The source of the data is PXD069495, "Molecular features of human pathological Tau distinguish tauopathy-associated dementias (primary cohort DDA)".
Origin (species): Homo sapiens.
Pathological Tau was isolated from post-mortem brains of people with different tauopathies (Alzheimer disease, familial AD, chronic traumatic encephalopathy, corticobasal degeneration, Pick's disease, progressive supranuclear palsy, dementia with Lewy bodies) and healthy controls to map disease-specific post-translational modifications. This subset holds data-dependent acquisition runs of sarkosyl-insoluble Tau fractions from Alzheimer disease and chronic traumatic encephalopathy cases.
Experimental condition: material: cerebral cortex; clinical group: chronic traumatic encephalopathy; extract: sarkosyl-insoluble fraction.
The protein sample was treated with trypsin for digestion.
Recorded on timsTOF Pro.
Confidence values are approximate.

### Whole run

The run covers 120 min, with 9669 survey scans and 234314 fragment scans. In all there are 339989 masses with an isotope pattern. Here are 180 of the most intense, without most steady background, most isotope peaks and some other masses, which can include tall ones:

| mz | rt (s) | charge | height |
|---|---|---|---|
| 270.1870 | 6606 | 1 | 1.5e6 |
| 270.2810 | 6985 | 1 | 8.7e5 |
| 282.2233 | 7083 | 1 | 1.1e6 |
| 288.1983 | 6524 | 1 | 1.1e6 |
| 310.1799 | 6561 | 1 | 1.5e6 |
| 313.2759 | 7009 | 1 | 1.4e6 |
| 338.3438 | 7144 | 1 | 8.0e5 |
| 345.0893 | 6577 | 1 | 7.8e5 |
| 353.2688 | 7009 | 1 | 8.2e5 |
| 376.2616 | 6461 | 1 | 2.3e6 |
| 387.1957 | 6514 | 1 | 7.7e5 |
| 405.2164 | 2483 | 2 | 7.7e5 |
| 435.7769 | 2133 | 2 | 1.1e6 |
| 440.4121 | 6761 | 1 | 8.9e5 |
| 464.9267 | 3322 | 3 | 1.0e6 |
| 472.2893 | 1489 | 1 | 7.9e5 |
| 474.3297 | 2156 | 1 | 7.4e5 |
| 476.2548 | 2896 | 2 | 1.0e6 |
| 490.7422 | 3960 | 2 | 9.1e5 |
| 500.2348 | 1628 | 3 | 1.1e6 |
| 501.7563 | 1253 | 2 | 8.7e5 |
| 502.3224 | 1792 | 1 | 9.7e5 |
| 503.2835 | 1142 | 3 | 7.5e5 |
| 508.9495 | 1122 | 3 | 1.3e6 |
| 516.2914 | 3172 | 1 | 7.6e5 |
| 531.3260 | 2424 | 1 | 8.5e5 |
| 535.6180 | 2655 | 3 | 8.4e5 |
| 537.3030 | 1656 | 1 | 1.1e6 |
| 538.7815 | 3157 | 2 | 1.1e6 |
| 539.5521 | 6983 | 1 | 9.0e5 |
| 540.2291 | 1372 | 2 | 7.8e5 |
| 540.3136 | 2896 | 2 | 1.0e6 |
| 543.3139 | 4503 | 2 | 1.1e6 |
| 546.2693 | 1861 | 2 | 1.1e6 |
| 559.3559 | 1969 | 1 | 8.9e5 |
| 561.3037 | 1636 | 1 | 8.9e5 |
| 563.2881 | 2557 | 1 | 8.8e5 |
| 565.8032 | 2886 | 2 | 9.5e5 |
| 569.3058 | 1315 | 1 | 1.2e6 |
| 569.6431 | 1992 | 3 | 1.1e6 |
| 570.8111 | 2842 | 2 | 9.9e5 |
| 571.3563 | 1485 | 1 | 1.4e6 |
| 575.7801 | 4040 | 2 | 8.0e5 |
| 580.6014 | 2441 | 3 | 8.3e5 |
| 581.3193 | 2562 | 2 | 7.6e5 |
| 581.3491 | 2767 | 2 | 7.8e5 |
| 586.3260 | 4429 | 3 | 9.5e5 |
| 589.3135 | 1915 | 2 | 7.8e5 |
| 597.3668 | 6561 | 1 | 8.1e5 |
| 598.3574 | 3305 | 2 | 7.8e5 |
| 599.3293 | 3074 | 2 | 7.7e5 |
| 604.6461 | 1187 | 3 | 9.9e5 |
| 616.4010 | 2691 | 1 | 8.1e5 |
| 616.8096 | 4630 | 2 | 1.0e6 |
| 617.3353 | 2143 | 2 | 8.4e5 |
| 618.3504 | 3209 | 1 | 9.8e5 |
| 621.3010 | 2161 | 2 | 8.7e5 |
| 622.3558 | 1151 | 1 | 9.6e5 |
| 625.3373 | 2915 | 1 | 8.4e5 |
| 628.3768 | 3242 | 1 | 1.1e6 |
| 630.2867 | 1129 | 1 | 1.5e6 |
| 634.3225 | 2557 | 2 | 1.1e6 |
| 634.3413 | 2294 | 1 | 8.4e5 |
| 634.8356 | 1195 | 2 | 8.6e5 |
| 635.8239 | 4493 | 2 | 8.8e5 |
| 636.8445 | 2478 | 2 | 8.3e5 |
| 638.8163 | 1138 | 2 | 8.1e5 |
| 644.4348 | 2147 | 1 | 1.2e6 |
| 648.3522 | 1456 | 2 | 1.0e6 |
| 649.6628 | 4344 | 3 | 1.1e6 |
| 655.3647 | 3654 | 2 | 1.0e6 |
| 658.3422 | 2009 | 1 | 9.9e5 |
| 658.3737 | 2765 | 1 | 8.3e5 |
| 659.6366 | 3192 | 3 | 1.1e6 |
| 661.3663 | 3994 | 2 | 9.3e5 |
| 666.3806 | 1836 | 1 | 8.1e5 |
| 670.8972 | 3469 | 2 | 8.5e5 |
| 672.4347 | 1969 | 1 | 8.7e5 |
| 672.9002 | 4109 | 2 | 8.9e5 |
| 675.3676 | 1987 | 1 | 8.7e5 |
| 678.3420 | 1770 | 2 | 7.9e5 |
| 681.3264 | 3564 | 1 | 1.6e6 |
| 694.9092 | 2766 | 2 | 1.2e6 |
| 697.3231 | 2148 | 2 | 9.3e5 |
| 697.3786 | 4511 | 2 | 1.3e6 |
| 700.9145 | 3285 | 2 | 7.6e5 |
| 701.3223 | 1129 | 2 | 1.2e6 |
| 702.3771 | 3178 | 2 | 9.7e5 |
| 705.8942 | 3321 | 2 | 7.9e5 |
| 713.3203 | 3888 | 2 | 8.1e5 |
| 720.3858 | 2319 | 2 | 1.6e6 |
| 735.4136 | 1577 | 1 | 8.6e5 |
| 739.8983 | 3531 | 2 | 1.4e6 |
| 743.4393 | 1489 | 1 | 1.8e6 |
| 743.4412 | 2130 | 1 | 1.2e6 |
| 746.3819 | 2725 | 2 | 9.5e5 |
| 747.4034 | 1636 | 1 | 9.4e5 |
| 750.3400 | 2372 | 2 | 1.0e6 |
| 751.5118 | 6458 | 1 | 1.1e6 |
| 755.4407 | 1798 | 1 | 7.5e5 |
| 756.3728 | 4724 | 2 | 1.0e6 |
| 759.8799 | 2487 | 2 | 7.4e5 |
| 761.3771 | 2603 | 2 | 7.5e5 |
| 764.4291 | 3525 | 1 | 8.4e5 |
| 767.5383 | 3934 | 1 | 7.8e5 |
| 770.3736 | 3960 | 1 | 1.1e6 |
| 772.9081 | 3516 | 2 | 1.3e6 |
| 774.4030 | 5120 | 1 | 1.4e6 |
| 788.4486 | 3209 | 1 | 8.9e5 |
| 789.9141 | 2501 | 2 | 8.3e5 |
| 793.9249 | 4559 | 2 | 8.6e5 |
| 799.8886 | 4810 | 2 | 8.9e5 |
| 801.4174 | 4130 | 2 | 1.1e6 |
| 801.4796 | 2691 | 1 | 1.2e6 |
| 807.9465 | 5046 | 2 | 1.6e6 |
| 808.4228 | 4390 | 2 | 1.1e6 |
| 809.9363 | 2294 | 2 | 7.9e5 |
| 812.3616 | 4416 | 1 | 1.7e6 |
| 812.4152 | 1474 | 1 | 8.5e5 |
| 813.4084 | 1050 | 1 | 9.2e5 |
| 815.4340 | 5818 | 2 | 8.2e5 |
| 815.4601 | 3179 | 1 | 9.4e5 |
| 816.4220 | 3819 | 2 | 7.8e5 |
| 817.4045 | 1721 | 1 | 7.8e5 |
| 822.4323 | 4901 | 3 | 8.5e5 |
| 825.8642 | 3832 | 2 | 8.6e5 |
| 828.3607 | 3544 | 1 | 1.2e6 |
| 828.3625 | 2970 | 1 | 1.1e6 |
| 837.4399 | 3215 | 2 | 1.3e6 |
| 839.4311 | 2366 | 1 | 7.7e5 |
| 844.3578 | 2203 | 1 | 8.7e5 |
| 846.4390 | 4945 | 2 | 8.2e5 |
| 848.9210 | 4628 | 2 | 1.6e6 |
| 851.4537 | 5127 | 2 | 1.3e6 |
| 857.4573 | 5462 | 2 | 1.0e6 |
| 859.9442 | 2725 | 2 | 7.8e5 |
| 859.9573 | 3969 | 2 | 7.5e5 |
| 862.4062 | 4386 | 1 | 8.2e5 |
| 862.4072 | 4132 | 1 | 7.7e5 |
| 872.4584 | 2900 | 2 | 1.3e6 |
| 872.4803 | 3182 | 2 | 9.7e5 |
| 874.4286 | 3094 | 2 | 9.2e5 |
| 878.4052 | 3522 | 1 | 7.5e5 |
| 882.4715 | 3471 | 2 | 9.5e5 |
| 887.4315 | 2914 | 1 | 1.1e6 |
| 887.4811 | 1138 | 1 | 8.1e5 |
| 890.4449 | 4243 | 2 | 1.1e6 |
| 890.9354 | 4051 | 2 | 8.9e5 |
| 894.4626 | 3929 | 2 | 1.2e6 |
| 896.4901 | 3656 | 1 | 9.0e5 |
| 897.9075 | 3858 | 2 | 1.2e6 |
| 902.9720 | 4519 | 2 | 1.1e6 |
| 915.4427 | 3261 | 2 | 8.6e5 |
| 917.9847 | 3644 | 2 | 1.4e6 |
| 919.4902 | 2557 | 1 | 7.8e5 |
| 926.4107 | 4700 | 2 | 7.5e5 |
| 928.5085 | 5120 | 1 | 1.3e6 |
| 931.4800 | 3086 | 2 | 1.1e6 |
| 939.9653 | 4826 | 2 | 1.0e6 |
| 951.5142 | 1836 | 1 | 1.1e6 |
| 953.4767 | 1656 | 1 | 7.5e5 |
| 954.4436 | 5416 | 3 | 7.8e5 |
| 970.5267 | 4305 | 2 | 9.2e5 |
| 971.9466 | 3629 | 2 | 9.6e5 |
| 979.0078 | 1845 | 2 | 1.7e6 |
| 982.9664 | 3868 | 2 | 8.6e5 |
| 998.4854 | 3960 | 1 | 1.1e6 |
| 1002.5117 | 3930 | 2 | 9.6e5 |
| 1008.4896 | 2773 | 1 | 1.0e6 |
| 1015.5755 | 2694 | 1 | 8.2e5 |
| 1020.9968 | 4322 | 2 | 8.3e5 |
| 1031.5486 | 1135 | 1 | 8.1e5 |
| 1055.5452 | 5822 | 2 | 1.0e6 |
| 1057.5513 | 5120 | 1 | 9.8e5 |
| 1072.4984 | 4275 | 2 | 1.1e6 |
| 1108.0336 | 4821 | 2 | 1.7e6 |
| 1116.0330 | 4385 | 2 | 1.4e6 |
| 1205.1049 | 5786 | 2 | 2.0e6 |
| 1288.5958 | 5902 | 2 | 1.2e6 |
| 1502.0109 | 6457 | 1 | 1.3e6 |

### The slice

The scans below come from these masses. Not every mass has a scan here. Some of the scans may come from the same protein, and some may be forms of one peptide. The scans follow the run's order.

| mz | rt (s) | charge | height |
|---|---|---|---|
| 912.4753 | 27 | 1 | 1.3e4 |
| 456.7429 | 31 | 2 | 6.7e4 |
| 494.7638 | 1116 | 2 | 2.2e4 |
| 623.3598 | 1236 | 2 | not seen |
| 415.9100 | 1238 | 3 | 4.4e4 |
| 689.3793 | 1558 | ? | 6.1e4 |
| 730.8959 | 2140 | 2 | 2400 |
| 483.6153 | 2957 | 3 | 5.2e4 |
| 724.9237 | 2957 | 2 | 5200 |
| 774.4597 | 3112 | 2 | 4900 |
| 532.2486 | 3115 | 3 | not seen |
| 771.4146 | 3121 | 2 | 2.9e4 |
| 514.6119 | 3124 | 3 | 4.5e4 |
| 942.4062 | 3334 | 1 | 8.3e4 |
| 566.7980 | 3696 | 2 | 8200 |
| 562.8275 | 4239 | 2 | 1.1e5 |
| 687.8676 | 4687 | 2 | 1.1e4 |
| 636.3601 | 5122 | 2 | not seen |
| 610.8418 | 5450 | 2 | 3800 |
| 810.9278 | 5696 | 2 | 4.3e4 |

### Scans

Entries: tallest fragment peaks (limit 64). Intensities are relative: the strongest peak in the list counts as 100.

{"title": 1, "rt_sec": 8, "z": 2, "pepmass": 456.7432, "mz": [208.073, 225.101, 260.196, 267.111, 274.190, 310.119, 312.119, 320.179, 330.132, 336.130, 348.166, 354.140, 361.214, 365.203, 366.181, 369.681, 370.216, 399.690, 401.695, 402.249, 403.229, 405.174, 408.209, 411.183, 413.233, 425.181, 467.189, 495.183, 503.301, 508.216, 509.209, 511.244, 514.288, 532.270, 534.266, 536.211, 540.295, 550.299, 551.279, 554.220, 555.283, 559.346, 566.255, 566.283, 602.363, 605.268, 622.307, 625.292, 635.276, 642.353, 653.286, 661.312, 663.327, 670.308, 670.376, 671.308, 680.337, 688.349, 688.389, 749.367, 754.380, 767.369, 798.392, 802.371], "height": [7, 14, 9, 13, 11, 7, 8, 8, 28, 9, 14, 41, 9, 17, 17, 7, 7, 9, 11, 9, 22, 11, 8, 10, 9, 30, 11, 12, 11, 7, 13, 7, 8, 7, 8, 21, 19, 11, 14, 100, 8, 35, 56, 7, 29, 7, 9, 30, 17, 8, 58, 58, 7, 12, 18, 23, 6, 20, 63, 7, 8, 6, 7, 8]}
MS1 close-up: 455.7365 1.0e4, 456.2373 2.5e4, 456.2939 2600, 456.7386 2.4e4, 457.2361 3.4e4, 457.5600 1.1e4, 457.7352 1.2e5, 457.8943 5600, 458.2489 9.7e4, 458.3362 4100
Interpreted peaks:
260.20 y2
559.35 y5
688.39 y6
413.23 y7^2
225.10 b2
354.14 b3
425.18 b4
554.22 b5
653.29 b6
670.38 y6-H2O
336.13 b3-H2O
536.21 b5-H2O
635.28 b6-H2O
625.29 a6
312.12 internal-EAE-H2O
330.13 internal-EAE
467.19 internal-HEAE
Suggested sequence: SHEAEVLK, 99%

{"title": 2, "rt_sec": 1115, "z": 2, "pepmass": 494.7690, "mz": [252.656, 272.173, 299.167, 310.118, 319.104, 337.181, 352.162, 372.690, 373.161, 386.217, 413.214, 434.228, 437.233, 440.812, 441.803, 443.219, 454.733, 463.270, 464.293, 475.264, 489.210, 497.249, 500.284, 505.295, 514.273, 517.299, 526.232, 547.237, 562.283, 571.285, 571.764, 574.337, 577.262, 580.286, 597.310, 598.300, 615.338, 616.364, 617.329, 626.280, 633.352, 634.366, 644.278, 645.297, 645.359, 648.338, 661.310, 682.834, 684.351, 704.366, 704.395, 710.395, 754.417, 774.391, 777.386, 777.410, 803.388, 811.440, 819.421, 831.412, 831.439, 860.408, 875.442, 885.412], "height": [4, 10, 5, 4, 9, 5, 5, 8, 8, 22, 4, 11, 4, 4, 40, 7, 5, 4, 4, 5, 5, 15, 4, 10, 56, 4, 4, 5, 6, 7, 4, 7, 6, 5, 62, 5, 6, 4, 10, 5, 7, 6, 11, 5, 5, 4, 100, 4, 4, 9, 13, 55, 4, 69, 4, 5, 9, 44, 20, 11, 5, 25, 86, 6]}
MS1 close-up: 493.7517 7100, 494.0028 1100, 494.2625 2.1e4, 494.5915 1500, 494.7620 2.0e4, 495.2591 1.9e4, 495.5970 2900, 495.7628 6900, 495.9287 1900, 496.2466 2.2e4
Interpreted peaks:
272.17 y2
386.22 y3
514.27 y4
661.31 y5
774.39 y6
875.44 y7
475.26 b4
497.25 y4-NH3
597.31 y5-CH4SO
644.28 y5-NH3
710.40 y6-CH4SO
811.44 y7-CH4SO
Suggested sequence: ITIM(ox)QNPR, 99%

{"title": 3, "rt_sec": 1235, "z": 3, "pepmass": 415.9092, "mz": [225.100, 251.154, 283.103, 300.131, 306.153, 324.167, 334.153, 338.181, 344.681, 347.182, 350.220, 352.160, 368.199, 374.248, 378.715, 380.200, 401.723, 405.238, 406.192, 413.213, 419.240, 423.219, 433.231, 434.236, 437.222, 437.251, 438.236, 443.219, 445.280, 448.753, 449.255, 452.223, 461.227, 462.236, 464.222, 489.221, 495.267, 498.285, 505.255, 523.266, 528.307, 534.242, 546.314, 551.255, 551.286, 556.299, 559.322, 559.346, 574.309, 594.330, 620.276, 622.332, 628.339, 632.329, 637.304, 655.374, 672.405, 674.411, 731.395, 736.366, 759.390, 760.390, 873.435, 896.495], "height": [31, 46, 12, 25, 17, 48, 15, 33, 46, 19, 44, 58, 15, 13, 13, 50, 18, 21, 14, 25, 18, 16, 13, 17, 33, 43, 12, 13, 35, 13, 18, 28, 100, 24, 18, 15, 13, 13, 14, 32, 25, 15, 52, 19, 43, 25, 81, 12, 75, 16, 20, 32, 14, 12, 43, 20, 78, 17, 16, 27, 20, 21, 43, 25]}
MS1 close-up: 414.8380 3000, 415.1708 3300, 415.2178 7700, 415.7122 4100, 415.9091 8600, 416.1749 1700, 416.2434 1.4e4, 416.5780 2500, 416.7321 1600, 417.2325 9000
Interpreted peaks:
445.28 y4
559.32 y5
672.41 y6
405.24 y7^2
896.50 y8
448.75 y8^2
498.29 y9^2
251.15 b2
350.22 b3
437.25 b4
574.31 b5
655.37 y6-NH3
419.24 b4-H2O
556.30 b5-H2O
546.31 a5
300.13 internal-NAN
324.17 internal-HVS
338.18 internal-SHL
413.21 internal-LNAN
452.22 internal-SHLN
461.23 internal-HVSH
Suggested sequence: IHVSHLNANIK, 99%

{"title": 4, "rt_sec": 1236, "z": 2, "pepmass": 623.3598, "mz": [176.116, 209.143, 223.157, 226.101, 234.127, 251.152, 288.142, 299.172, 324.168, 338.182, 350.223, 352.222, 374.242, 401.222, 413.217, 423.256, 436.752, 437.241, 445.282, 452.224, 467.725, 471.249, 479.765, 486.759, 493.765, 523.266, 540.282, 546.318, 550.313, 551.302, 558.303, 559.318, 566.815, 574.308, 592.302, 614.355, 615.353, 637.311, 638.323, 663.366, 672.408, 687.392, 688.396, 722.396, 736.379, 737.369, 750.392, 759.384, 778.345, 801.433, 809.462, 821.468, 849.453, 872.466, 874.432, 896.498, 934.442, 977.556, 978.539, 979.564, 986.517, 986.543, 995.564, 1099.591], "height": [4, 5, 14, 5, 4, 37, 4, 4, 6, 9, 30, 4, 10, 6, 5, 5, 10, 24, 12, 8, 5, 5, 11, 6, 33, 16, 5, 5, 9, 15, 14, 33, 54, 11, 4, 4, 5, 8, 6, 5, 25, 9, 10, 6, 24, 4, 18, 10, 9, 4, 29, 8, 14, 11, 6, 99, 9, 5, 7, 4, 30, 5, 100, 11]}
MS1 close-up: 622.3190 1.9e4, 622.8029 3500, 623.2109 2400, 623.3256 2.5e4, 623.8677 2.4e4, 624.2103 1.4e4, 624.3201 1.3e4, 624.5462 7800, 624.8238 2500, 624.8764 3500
Same neutral mass as scan 3, in a different charge state and at about the same time. Shared peaks include scan 3's b2, b3, b5, y4, y5, y6 and y8.
Interpreted peaks:
374.24 y3
445.28 y4
559.32 y5
672.41 y6
809.46 y7
896.50 y8
995.56 y9
566.82 y10^2
251.15 b2
350.22 b3
574.31 b5
687.39 b6
801.43 b7
401.22 b7^2
872.47 b8
986.52 b9
493.77 b9^2
1099.59 b10
550.31 b10^2
977.56 y9-H2O
978.54 y9-NH3
558.30 y10-NH3^2
223.16 a2
546.32 a5
614.36 precursor-H2O^2
299.17 internal-LNA
324.17 internal-HVS
338.18 internal-SHL
413.22 internal-LNAN
452.22 internal-SHLN
Suggested sequence: IHVSHLNANIK, 99%

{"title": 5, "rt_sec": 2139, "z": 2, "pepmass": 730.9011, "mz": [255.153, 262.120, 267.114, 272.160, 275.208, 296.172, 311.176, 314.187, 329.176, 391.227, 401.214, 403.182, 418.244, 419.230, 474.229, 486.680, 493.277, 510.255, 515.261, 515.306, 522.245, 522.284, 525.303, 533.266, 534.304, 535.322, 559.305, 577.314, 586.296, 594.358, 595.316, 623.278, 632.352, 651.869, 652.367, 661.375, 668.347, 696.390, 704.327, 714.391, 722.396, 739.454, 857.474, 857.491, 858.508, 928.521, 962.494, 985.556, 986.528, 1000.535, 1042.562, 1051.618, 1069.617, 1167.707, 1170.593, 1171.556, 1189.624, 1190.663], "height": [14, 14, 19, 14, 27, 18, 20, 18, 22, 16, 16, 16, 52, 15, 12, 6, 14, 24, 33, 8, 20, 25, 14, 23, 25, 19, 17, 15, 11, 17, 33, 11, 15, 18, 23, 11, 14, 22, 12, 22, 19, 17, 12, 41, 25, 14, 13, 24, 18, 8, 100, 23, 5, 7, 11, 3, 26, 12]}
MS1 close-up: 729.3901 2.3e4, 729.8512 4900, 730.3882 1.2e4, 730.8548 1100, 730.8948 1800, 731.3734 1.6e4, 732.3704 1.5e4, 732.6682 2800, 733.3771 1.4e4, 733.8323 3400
Interpreted peaks:
418.24 y4
857.49 y8
985.56 y10
493.28 y10^2
1042.56 y11
1189.62 y12
595.32 y12^2
651.87 y13^2
272.16 b3
419.23 b4
533.27 b6
928.52 b10
522.28 b11^2
401.21 b4-H2O
515.26 b6-H2O
586.30 b7-H2O
714.39 b8-H2O
722.40 precursor-NH3^2
262.12 internal-FGG
652.37 y13^2+i
Suggested sequence: ASIFGGAKPVDTAAR, 99%

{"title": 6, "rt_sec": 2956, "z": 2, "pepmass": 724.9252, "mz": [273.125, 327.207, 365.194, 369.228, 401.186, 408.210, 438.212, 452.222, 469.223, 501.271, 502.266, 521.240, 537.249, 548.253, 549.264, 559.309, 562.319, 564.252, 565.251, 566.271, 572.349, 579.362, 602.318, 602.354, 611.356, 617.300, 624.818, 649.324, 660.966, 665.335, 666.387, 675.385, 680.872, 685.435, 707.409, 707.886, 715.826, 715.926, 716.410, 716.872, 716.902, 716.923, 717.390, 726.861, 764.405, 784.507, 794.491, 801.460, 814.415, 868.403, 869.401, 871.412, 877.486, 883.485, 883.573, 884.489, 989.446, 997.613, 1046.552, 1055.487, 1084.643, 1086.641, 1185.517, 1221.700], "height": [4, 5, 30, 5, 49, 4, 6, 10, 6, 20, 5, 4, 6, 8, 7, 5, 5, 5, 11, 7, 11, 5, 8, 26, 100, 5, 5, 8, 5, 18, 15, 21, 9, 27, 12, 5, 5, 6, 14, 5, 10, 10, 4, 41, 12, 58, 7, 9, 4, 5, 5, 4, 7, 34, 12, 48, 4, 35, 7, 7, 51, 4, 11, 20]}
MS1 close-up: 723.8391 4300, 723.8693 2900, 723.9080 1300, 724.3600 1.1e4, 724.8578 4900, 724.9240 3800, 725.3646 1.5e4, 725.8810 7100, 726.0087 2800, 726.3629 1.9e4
Interpreted peaks:
572.35 y5
685.44 y6
784.51 y7
883.57 y8
997.61 y9
1084.64 y10
1221.70 y11
611.36 y11^2
675.39 y12^2
365.19 b3
452.22 b4
566.27 b5
665.34 b6
764.41 b7
877.49 b8
602.35 y11-H2O^2
666.39 y12-H2O^2
548.25 b5-H2O
715.93 precursor-H2O^2
716.41 precursor-NH3^2
438.21 internal-HSNV
Suggested sequence: VQHSNVVINLIGR, 99%

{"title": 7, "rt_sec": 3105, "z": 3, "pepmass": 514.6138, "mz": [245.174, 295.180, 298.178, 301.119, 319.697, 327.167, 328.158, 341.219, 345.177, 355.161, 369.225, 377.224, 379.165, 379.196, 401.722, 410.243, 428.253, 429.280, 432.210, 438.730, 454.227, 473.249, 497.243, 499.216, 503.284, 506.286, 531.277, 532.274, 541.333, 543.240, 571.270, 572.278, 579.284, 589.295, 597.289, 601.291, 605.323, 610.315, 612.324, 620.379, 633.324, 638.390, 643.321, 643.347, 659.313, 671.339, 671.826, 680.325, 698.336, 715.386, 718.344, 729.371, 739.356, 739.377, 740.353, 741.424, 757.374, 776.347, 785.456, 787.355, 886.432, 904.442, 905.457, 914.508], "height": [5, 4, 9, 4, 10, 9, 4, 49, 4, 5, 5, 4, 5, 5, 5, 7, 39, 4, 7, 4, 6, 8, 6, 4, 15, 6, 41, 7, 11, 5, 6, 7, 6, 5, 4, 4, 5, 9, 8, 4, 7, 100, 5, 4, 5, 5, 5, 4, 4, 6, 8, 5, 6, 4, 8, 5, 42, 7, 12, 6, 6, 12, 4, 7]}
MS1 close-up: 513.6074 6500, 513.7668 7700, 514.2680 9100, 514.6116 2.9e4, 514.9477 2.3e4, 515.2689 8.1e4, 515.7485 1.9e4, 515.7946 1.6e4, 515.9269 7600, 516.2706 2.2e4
Interpreted peaks:
341.22 y3
428.25 y4
541.33 y5
638.39 y6
319.70 y6^2
785.46 y7
914.51 y8
506.29 y9^2
345.18 b3
432.21 b4
531.28 b5
757.37 b7
379.20 b7^2
904.44 b8
410.24 y4-H2O
620.38 y6-H2O
327.17 b3-H2O
610.32 b6-H2O
739.36 b7-H2O
740.35 b7-NH3
886.43 b8-H2O
503.28 a5
298.18 internal-PLS
671.34 internal-PEFPLS
Suggested sequence: SKESVPEFPLSPPK, 99%

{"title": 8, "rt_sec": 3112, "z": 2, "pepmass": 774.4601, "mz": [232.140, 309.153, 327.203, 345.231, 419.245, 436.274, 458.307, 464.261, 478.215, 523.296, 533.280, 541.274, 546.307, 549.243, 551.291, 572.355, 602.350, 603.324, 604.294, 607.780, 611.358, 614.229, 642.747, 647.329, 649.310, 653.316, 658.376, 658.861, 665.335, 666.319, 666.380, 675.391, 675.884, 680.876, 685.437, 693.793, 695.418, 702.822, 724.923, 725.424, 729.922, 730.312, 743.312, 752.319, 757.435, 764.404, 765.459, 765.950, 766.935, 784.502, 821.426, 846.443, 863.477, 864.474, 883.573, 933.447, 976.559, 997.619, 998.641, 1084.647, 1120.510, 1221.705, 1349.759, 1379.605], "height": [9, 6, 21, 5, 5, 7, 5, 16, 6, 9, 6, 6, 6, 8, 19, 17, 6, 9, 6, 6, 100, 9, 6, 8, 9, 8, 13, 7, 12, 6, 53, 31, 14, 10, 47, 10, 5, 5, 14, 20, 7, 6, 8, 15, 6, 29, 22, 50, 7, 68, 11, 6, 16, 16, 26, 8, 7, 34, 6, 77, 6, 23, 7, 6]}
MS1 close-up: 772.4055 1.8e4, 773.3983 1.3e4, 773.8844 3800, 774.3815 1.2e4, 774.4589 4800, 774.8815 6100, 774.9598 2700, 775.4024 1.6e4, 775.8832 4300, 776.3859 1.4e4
Compared with scan 6, the neutral mass is about 99.07 Da heavier. The peaks in common include scan 6's y6, y7, y8, y9, y10, y11, y11^2 and y12^2. Moved by the same mass: scan 6's b3 to 464.26 (b4 here), b4 to 551.29 (b5 here), b5 to 665.34 (b6 here), b6 to 764.40 (b7 here), b7 to 863.48 (b8 here).
Interpreted peaks:
232.14 y2
345.23 y3
458.31 y4
572.36 y5
685.44 y6
784.50 y7
883.57 y8
997.62 y9
1084.65 y10
1221.71 y11
611.36 y11^2
1349.76 y12
675.39 y12^2
724.92 y13^2
327.20 b3
464.26 b4
551.29 b5
665.34 b6
764.40 b7
863.48 b8
976.56 b9
602.35 b11^2
666.38 y12-H2O^2
533.28 b5-H2O
647.33 b6-H2O
846.44 b8-NH3
523.30 a5
765.46 precursor-H2O^2
765.95 precursor-NH3^2
725.42 y13^2+i
864.47 b8+i
Suggested sequence: VVQHSNVVINLIGR, 99%

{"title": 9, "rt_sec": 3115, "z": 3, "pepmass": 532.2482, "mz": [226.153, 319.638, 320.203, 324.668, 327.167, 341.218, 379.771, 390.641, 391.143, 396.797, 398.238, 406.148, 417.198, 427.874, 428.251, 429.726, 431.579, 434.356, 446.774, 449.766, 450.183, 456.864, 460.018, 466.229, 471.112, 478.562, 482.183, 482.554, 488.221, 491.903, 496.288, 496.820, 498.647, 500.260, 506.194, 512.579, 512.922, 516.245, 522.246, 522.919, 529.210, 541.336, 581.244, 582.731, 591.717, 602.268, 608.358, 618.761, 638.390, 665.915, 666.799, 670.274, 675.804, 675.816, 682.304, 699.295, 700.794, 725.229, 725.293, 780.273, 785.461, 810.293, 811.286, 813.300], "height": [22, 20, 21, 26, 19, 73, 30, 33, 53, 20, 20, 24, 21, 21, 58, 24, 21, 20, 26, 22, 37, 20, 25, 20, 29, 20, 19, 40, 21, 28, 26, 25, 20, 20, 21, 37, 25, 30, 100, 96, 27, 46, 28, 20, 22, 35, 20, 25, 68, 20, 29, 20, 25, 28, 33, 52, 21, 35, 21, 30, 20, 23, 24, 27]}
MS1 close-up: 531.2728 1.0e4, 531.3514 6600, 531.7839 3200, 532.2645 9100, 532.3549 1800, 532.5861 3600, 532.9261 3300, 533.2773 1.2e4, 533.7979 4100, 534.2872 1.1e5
Interpreted peaks:
341.22 y3
428.25 y4
541.34 y5
638.39 y6
785.46 y7
810.29 b7
618.76 b11-H2O^2
Suggested sequence: SKESVPEFPLSPPK and an iron(III) ion in place of three protons (+52.911 Da), position not fixed by the fragments, 40%

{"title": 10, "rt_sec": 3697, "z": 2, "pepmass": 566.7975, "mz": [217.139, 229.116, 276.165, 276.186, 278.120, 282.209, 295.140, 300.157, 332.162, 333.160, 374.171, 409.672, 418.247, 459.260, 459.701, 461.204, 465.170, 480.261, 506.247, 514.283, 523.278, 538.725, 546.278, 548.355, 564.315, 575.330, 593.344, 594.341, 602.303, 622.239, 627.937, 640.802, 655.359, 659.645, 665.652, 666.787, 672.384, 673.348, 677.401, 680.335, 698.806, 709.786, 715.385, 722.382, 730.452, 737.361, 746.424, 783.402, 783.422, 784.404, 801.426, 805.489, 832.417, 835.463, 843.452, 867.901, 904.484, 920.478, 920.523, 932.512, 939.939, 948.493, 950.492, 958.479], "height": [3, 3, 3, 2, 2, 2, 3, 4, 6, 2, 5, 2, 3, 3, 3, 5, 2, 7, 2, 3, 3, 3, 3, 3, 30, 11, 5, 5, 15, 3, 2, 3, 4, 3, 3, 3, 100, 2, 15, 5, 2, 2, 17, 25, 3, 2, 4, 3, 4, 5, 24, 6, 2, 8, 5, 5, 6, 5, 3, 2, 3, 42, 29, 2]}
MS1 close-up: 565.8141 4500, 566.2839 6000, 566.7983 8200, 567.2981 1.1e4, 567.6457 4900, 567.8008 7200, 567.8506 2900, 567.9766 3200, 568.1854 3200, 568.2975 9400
Interpreted peaks:
276.17 y2
575.33 y4
672.38 y5
801.43 y6
948.49 y7
523.28 y8^2
332.16 b3
461.20 b4
655.36 y5-NH3
783.42 y6-H2O
784.40 y6-NH3
374.17 internal-PFE
Suggested sequence: SPFEPWITR, 99%

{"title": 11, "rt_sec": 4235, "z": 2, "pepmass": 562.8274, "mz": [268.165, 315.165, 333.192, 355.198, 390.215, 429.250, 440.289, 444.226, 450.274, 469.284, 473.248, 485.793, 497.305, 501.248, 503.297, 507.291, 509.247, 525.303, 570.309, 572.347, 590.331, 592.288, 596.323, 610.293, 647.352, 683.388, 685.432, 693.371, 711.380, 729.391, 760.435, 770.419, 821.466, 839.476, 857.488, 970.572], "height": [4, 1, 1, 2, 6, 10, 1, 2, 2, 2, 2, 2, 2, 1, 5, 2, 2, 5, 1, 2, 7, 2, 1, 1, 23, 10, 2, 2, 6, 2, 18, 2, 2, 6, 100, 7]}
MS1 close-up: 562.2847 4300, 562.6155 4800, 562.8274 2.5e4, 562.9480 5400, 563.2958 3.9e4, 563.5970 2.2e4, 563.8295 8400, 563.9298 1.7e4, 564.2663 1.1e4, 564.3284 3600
Interpreted peaks:
333.19 y2
390.22 y3
503.30 y4
590.33 y5
647.35 y6
760.44 y7
857.49 y8
429.25 y8^2
970.57 y9
485.79 y9^2
268.17 b3
839.48 y8-H2O
315.17 internal-GSLG
355.20 internal-PLGS
444.23 internal-SLGW
525.30 internal-PLGSLG
Suggested sequence: GPIPLGSLGWK, 99%

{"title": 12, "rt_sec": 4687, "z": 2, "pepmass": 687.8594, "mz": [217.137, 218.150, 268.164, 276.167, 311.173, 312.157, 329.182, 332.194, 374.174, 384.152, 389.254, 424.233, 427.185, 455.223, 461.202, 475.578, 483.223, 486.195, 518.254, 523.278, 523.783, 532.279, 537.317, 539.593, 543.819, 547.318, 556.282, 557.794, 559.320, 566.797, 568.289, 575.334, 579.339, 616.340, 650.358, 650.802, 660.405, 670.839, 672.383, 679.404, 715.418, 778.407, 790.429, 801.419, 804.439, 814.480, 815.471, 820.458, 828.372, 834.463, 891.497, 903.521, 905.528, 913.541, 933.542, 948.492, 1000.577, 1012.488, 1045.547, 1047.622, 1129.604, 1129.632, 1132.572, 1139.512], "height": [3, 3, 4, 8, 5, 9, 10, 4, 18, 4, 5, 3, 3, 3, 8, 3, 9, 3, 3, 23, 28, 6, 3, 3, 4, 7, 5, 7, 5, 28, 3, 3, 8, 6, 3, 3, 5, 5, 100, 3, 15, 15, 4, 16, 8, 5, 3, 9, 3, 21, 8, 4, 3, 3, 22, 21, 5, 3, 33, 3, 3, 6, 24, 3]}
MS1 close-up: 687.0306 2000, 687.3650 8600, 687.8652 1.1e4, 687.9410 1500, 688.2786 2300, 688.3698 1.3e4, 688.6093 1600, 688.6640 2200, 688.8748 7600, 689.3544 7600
Against scan 10, this peptide measures about 242.12 Da heavier. Shared peaks include scan 10's y2, y4, y5, y6, y7 and y8^2.
Interpreted peaks:
276.17 y2
389.25 y3
575.33 y4
672.38 y5
801.42 y6
948.49 y7
1045.55 y8
523.28 y8^2
1132.57 y9
566.80 y9^2
557.79 y9-H2O^2
312.16 b3-H2O
556.28 b5-H2O
374.17 internal-PFE
461.20 internal-SPFE
523.78 y8^2+i
Suggested sequence: EISPFEPWITR, 99%

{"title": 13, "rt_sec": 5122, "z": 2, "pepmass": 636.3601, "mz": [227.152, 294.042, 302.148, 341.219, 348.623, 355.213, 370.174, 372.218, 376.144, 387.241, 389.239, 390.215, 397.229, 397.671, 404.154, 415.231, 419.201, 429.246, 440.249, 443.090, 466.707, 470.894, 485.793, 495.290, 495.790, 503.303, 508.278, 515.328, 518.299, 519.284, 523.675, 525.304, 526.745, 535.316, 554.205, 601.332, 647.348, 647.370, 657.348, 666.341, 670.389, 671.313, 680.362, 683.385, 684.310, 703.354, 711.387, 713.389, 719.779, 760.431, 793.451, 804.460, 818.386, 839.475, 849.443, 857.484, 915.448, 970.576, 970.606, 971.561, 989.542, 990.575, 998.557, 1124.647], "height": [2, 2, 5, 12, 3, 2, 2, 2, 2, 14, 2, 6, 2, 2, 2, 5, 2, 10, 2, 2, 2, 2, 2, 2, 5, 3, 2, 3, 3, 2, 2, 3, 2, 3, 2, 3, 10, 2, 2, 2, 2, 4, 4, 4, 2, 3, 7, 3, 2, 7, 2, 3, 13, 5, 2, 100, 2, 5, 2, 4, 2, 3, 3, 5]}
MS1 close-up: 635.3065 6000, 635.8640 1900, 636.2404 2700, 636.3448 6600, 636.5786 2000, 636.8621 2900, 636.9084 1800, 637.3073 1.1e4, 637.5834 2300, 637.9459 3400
Compared with scan 11, this peptide measures about 147.07 Da heavier. Recurring here: that scan's y3, y4, y6, y7, y8, y8^2, y9 and y9^2. Shifted by that mass: scan 11's b3 to 415.23 (b4 here).
Interpreted peaks:
390.22 y3
503.30 y4
647.35 y6
760.43 y7
857.48 y8
429.25 y8^2
970.58 y9
485.79 y9^2
1124.65 y11
302.15 b3
415.23 b4
839.48 y8-H2O
525.30 y10-H2O^2
397.23 b4-H2O
387.24 a4
Suggested sequence: FGPIPLGSLGWK, 99%

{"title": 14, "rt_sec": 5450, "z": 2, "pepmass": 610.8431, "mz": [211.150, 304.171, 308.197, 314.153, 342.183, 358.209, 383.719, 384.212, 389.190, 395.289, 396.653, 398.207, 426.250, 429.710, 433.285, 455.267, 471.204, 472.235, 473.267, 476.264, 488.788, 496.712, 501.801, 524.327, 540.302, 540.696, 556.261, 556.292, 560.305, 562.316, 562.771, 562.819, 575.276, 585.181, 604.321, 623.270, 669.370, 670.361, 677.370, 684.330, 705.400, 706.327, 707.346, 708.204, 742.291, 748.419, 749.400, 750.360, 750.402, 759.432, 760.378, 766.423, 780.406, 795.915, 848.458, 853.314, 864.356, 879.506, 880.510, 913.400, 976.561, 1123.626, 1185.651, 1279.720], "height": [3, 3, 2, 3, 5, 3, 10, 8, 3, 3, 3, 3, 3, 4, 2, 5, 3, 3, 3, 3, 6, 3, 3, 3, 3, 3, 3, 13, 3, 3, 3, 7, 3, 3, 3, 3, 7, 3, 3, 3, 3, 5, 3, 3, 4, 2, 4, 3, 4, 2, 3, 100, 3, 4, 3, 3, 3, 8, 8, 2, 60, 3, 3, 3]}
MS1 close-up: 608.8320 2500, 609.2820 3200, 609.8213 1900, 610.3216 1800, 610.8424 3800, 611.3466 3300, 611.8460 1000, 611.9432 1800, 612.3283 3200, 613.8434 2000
Interpreted peaks:
556.29 y4
669.37 y5
766.42 y6
383.72 y6^2
879.51 y7
976.56 y8
488.79 y8^2
1123.63 y9
562.32 y9^2
342.18 b3
455.27 b4
749.40 y6-NH3
308.20 internal-PLP
880.51 y7+i
Suggested sequence: PFPLPLFAYR, 99%

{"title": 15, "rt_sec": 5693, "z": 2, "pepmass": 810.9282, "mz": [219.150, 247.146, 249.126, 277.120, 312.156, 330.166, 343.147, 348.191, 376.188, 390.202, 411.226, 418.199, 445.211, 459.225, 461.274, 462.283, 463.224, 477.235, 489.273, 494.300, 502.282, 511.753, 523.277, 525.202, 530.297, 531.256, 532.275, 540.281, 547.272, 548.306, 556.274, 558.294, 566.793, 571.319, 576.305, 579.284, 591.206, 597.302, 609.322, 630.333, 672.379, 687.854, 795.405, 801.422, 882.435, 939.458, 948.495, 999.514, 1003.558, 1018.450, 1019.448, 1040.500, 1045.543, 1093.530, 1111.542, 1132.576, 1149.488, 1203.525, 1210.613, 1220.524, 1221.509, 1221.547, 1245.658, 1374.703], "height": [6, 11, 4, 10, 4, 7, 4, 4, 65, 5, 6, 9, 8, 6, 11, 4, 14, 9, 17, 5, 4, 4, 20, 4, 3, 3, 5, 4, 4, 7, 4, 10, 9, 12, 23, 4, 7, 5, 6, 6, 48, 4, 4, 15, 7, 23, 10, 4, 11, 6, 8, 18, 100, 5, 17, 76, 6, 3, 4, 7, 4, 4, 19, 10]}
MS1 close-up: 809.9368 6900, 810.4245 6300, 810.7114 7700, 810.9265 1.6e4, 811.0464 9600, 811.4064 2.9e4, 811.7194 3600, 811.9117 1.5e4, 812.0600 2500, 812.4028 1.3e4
Compared with scan 12, this peptide measures about 246.14 Da heavier. The peaks in common include scan 12's y5, y6, y7, y8, y8^2, y9 and y9^2.
Interpreted peaks:
672.38 y5
801.42 y6
948.50 y7
1045.54 y8
523.28 y8^2
1132.58 y9
566.79 y9^2
1245.66 y10
1374.70 y11
687.85 y11^2
247.15 b2
376.19 b3
489.27 b4
576.31 b5
558.29 b5-H2O
219.15 a2
348.19 a3
461.27 a4
548.31 a5
277.12 internal-FE
312.16 internal-EIS-H2O
330.17 internal-EIS
390.20 internal-FEI
477.24 internal-FEIS
Suggested sequence: VFEISPFEPWITR, 99%
Further peaks fit a co-eluting peptide: VSC(pam)LGVTDDGMAVATGSWDSFLK (3+), giving y4 494.30, b5 531.26, y5 609.32, y6 795.41, y7 882.44, y8 939.46, b10 1018.45, y9 1040.50, y10 1111.54, b11 1149.49, y11 1210.61, b12 1220.52

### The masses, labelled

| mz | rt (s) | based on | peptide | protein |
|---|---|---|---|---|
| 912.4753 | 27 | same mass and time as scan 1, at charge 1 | SHEAEVLK | STMN1 |
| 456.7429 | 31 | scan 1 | SHEAEVLK | STMN1 |
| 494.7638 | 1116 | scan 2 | ITIM(ox)QNPR | RPS18 |
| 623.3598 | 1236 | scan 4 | IHVSHLNANIK | NDUFA9 |
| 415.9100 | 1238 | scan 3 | IHVSHLNANIK | NDUFA9 |
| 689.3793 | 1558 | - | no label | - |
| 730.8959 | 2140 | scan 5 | ASIFGGAKPVDTAAR | EIF4B |
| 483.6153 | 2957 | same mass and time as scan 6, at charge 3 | VQHSNVVINLIGR | NDUFA9 |
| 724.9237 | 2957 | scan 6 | VQHSNVVINLIGR | NDUFA9 |
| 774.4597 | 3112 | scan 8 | VVQHSNVVINLIGR | NDUFA9 |
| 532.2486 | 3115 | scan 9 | SKESVPEFPLSPPK with an iron(III) ion in place of three protons (+52.911 Da) (unlocalised) (only a guess) | STMN1, if the peptide is right |
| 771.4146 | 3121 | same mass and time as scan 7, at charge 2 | SKESVPEFPLSPPK | STMN1 |
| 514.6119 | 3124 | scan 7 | SKESVPEFPLSPPK | STMN1 |
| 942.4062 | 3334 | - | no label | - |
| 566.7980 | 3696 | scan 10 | SPFEPWITR | NDUFA9 |
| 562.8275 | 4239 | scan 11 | GPIPLGSLGWK | NDUFA9 |
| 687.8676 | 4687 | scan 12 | EISPFEPWITR | NDUFA9 |
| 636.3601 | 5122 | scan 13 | FGPIPLGSLGWK | NDUFA9 |
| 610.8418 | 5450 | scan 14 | PFPLPLFAYR | NDUFA9 |
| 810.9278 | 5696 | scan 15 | VFEISPFEPWITR | NDUFA9 |

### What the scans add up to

- Scans 1 and 7: 2 peptides of Stathmin (STMN1, P16949). These scans cover residues 28-41 and 63-70 of its 149 residues. Scan 9 may belong here too.
- Scans 3, 4, 6, 8, 10, 11, 12, 13, 14 and 15: 9 peptides of NADH dehydrogenase [ubiquinone] 1 alpha subcomplex subunit 9, mitochondrial (NDUFA9, Q16795). These scans cover residues 119-132, 165-175, 223-234, 290-299 and 304-316 of its 377 residues.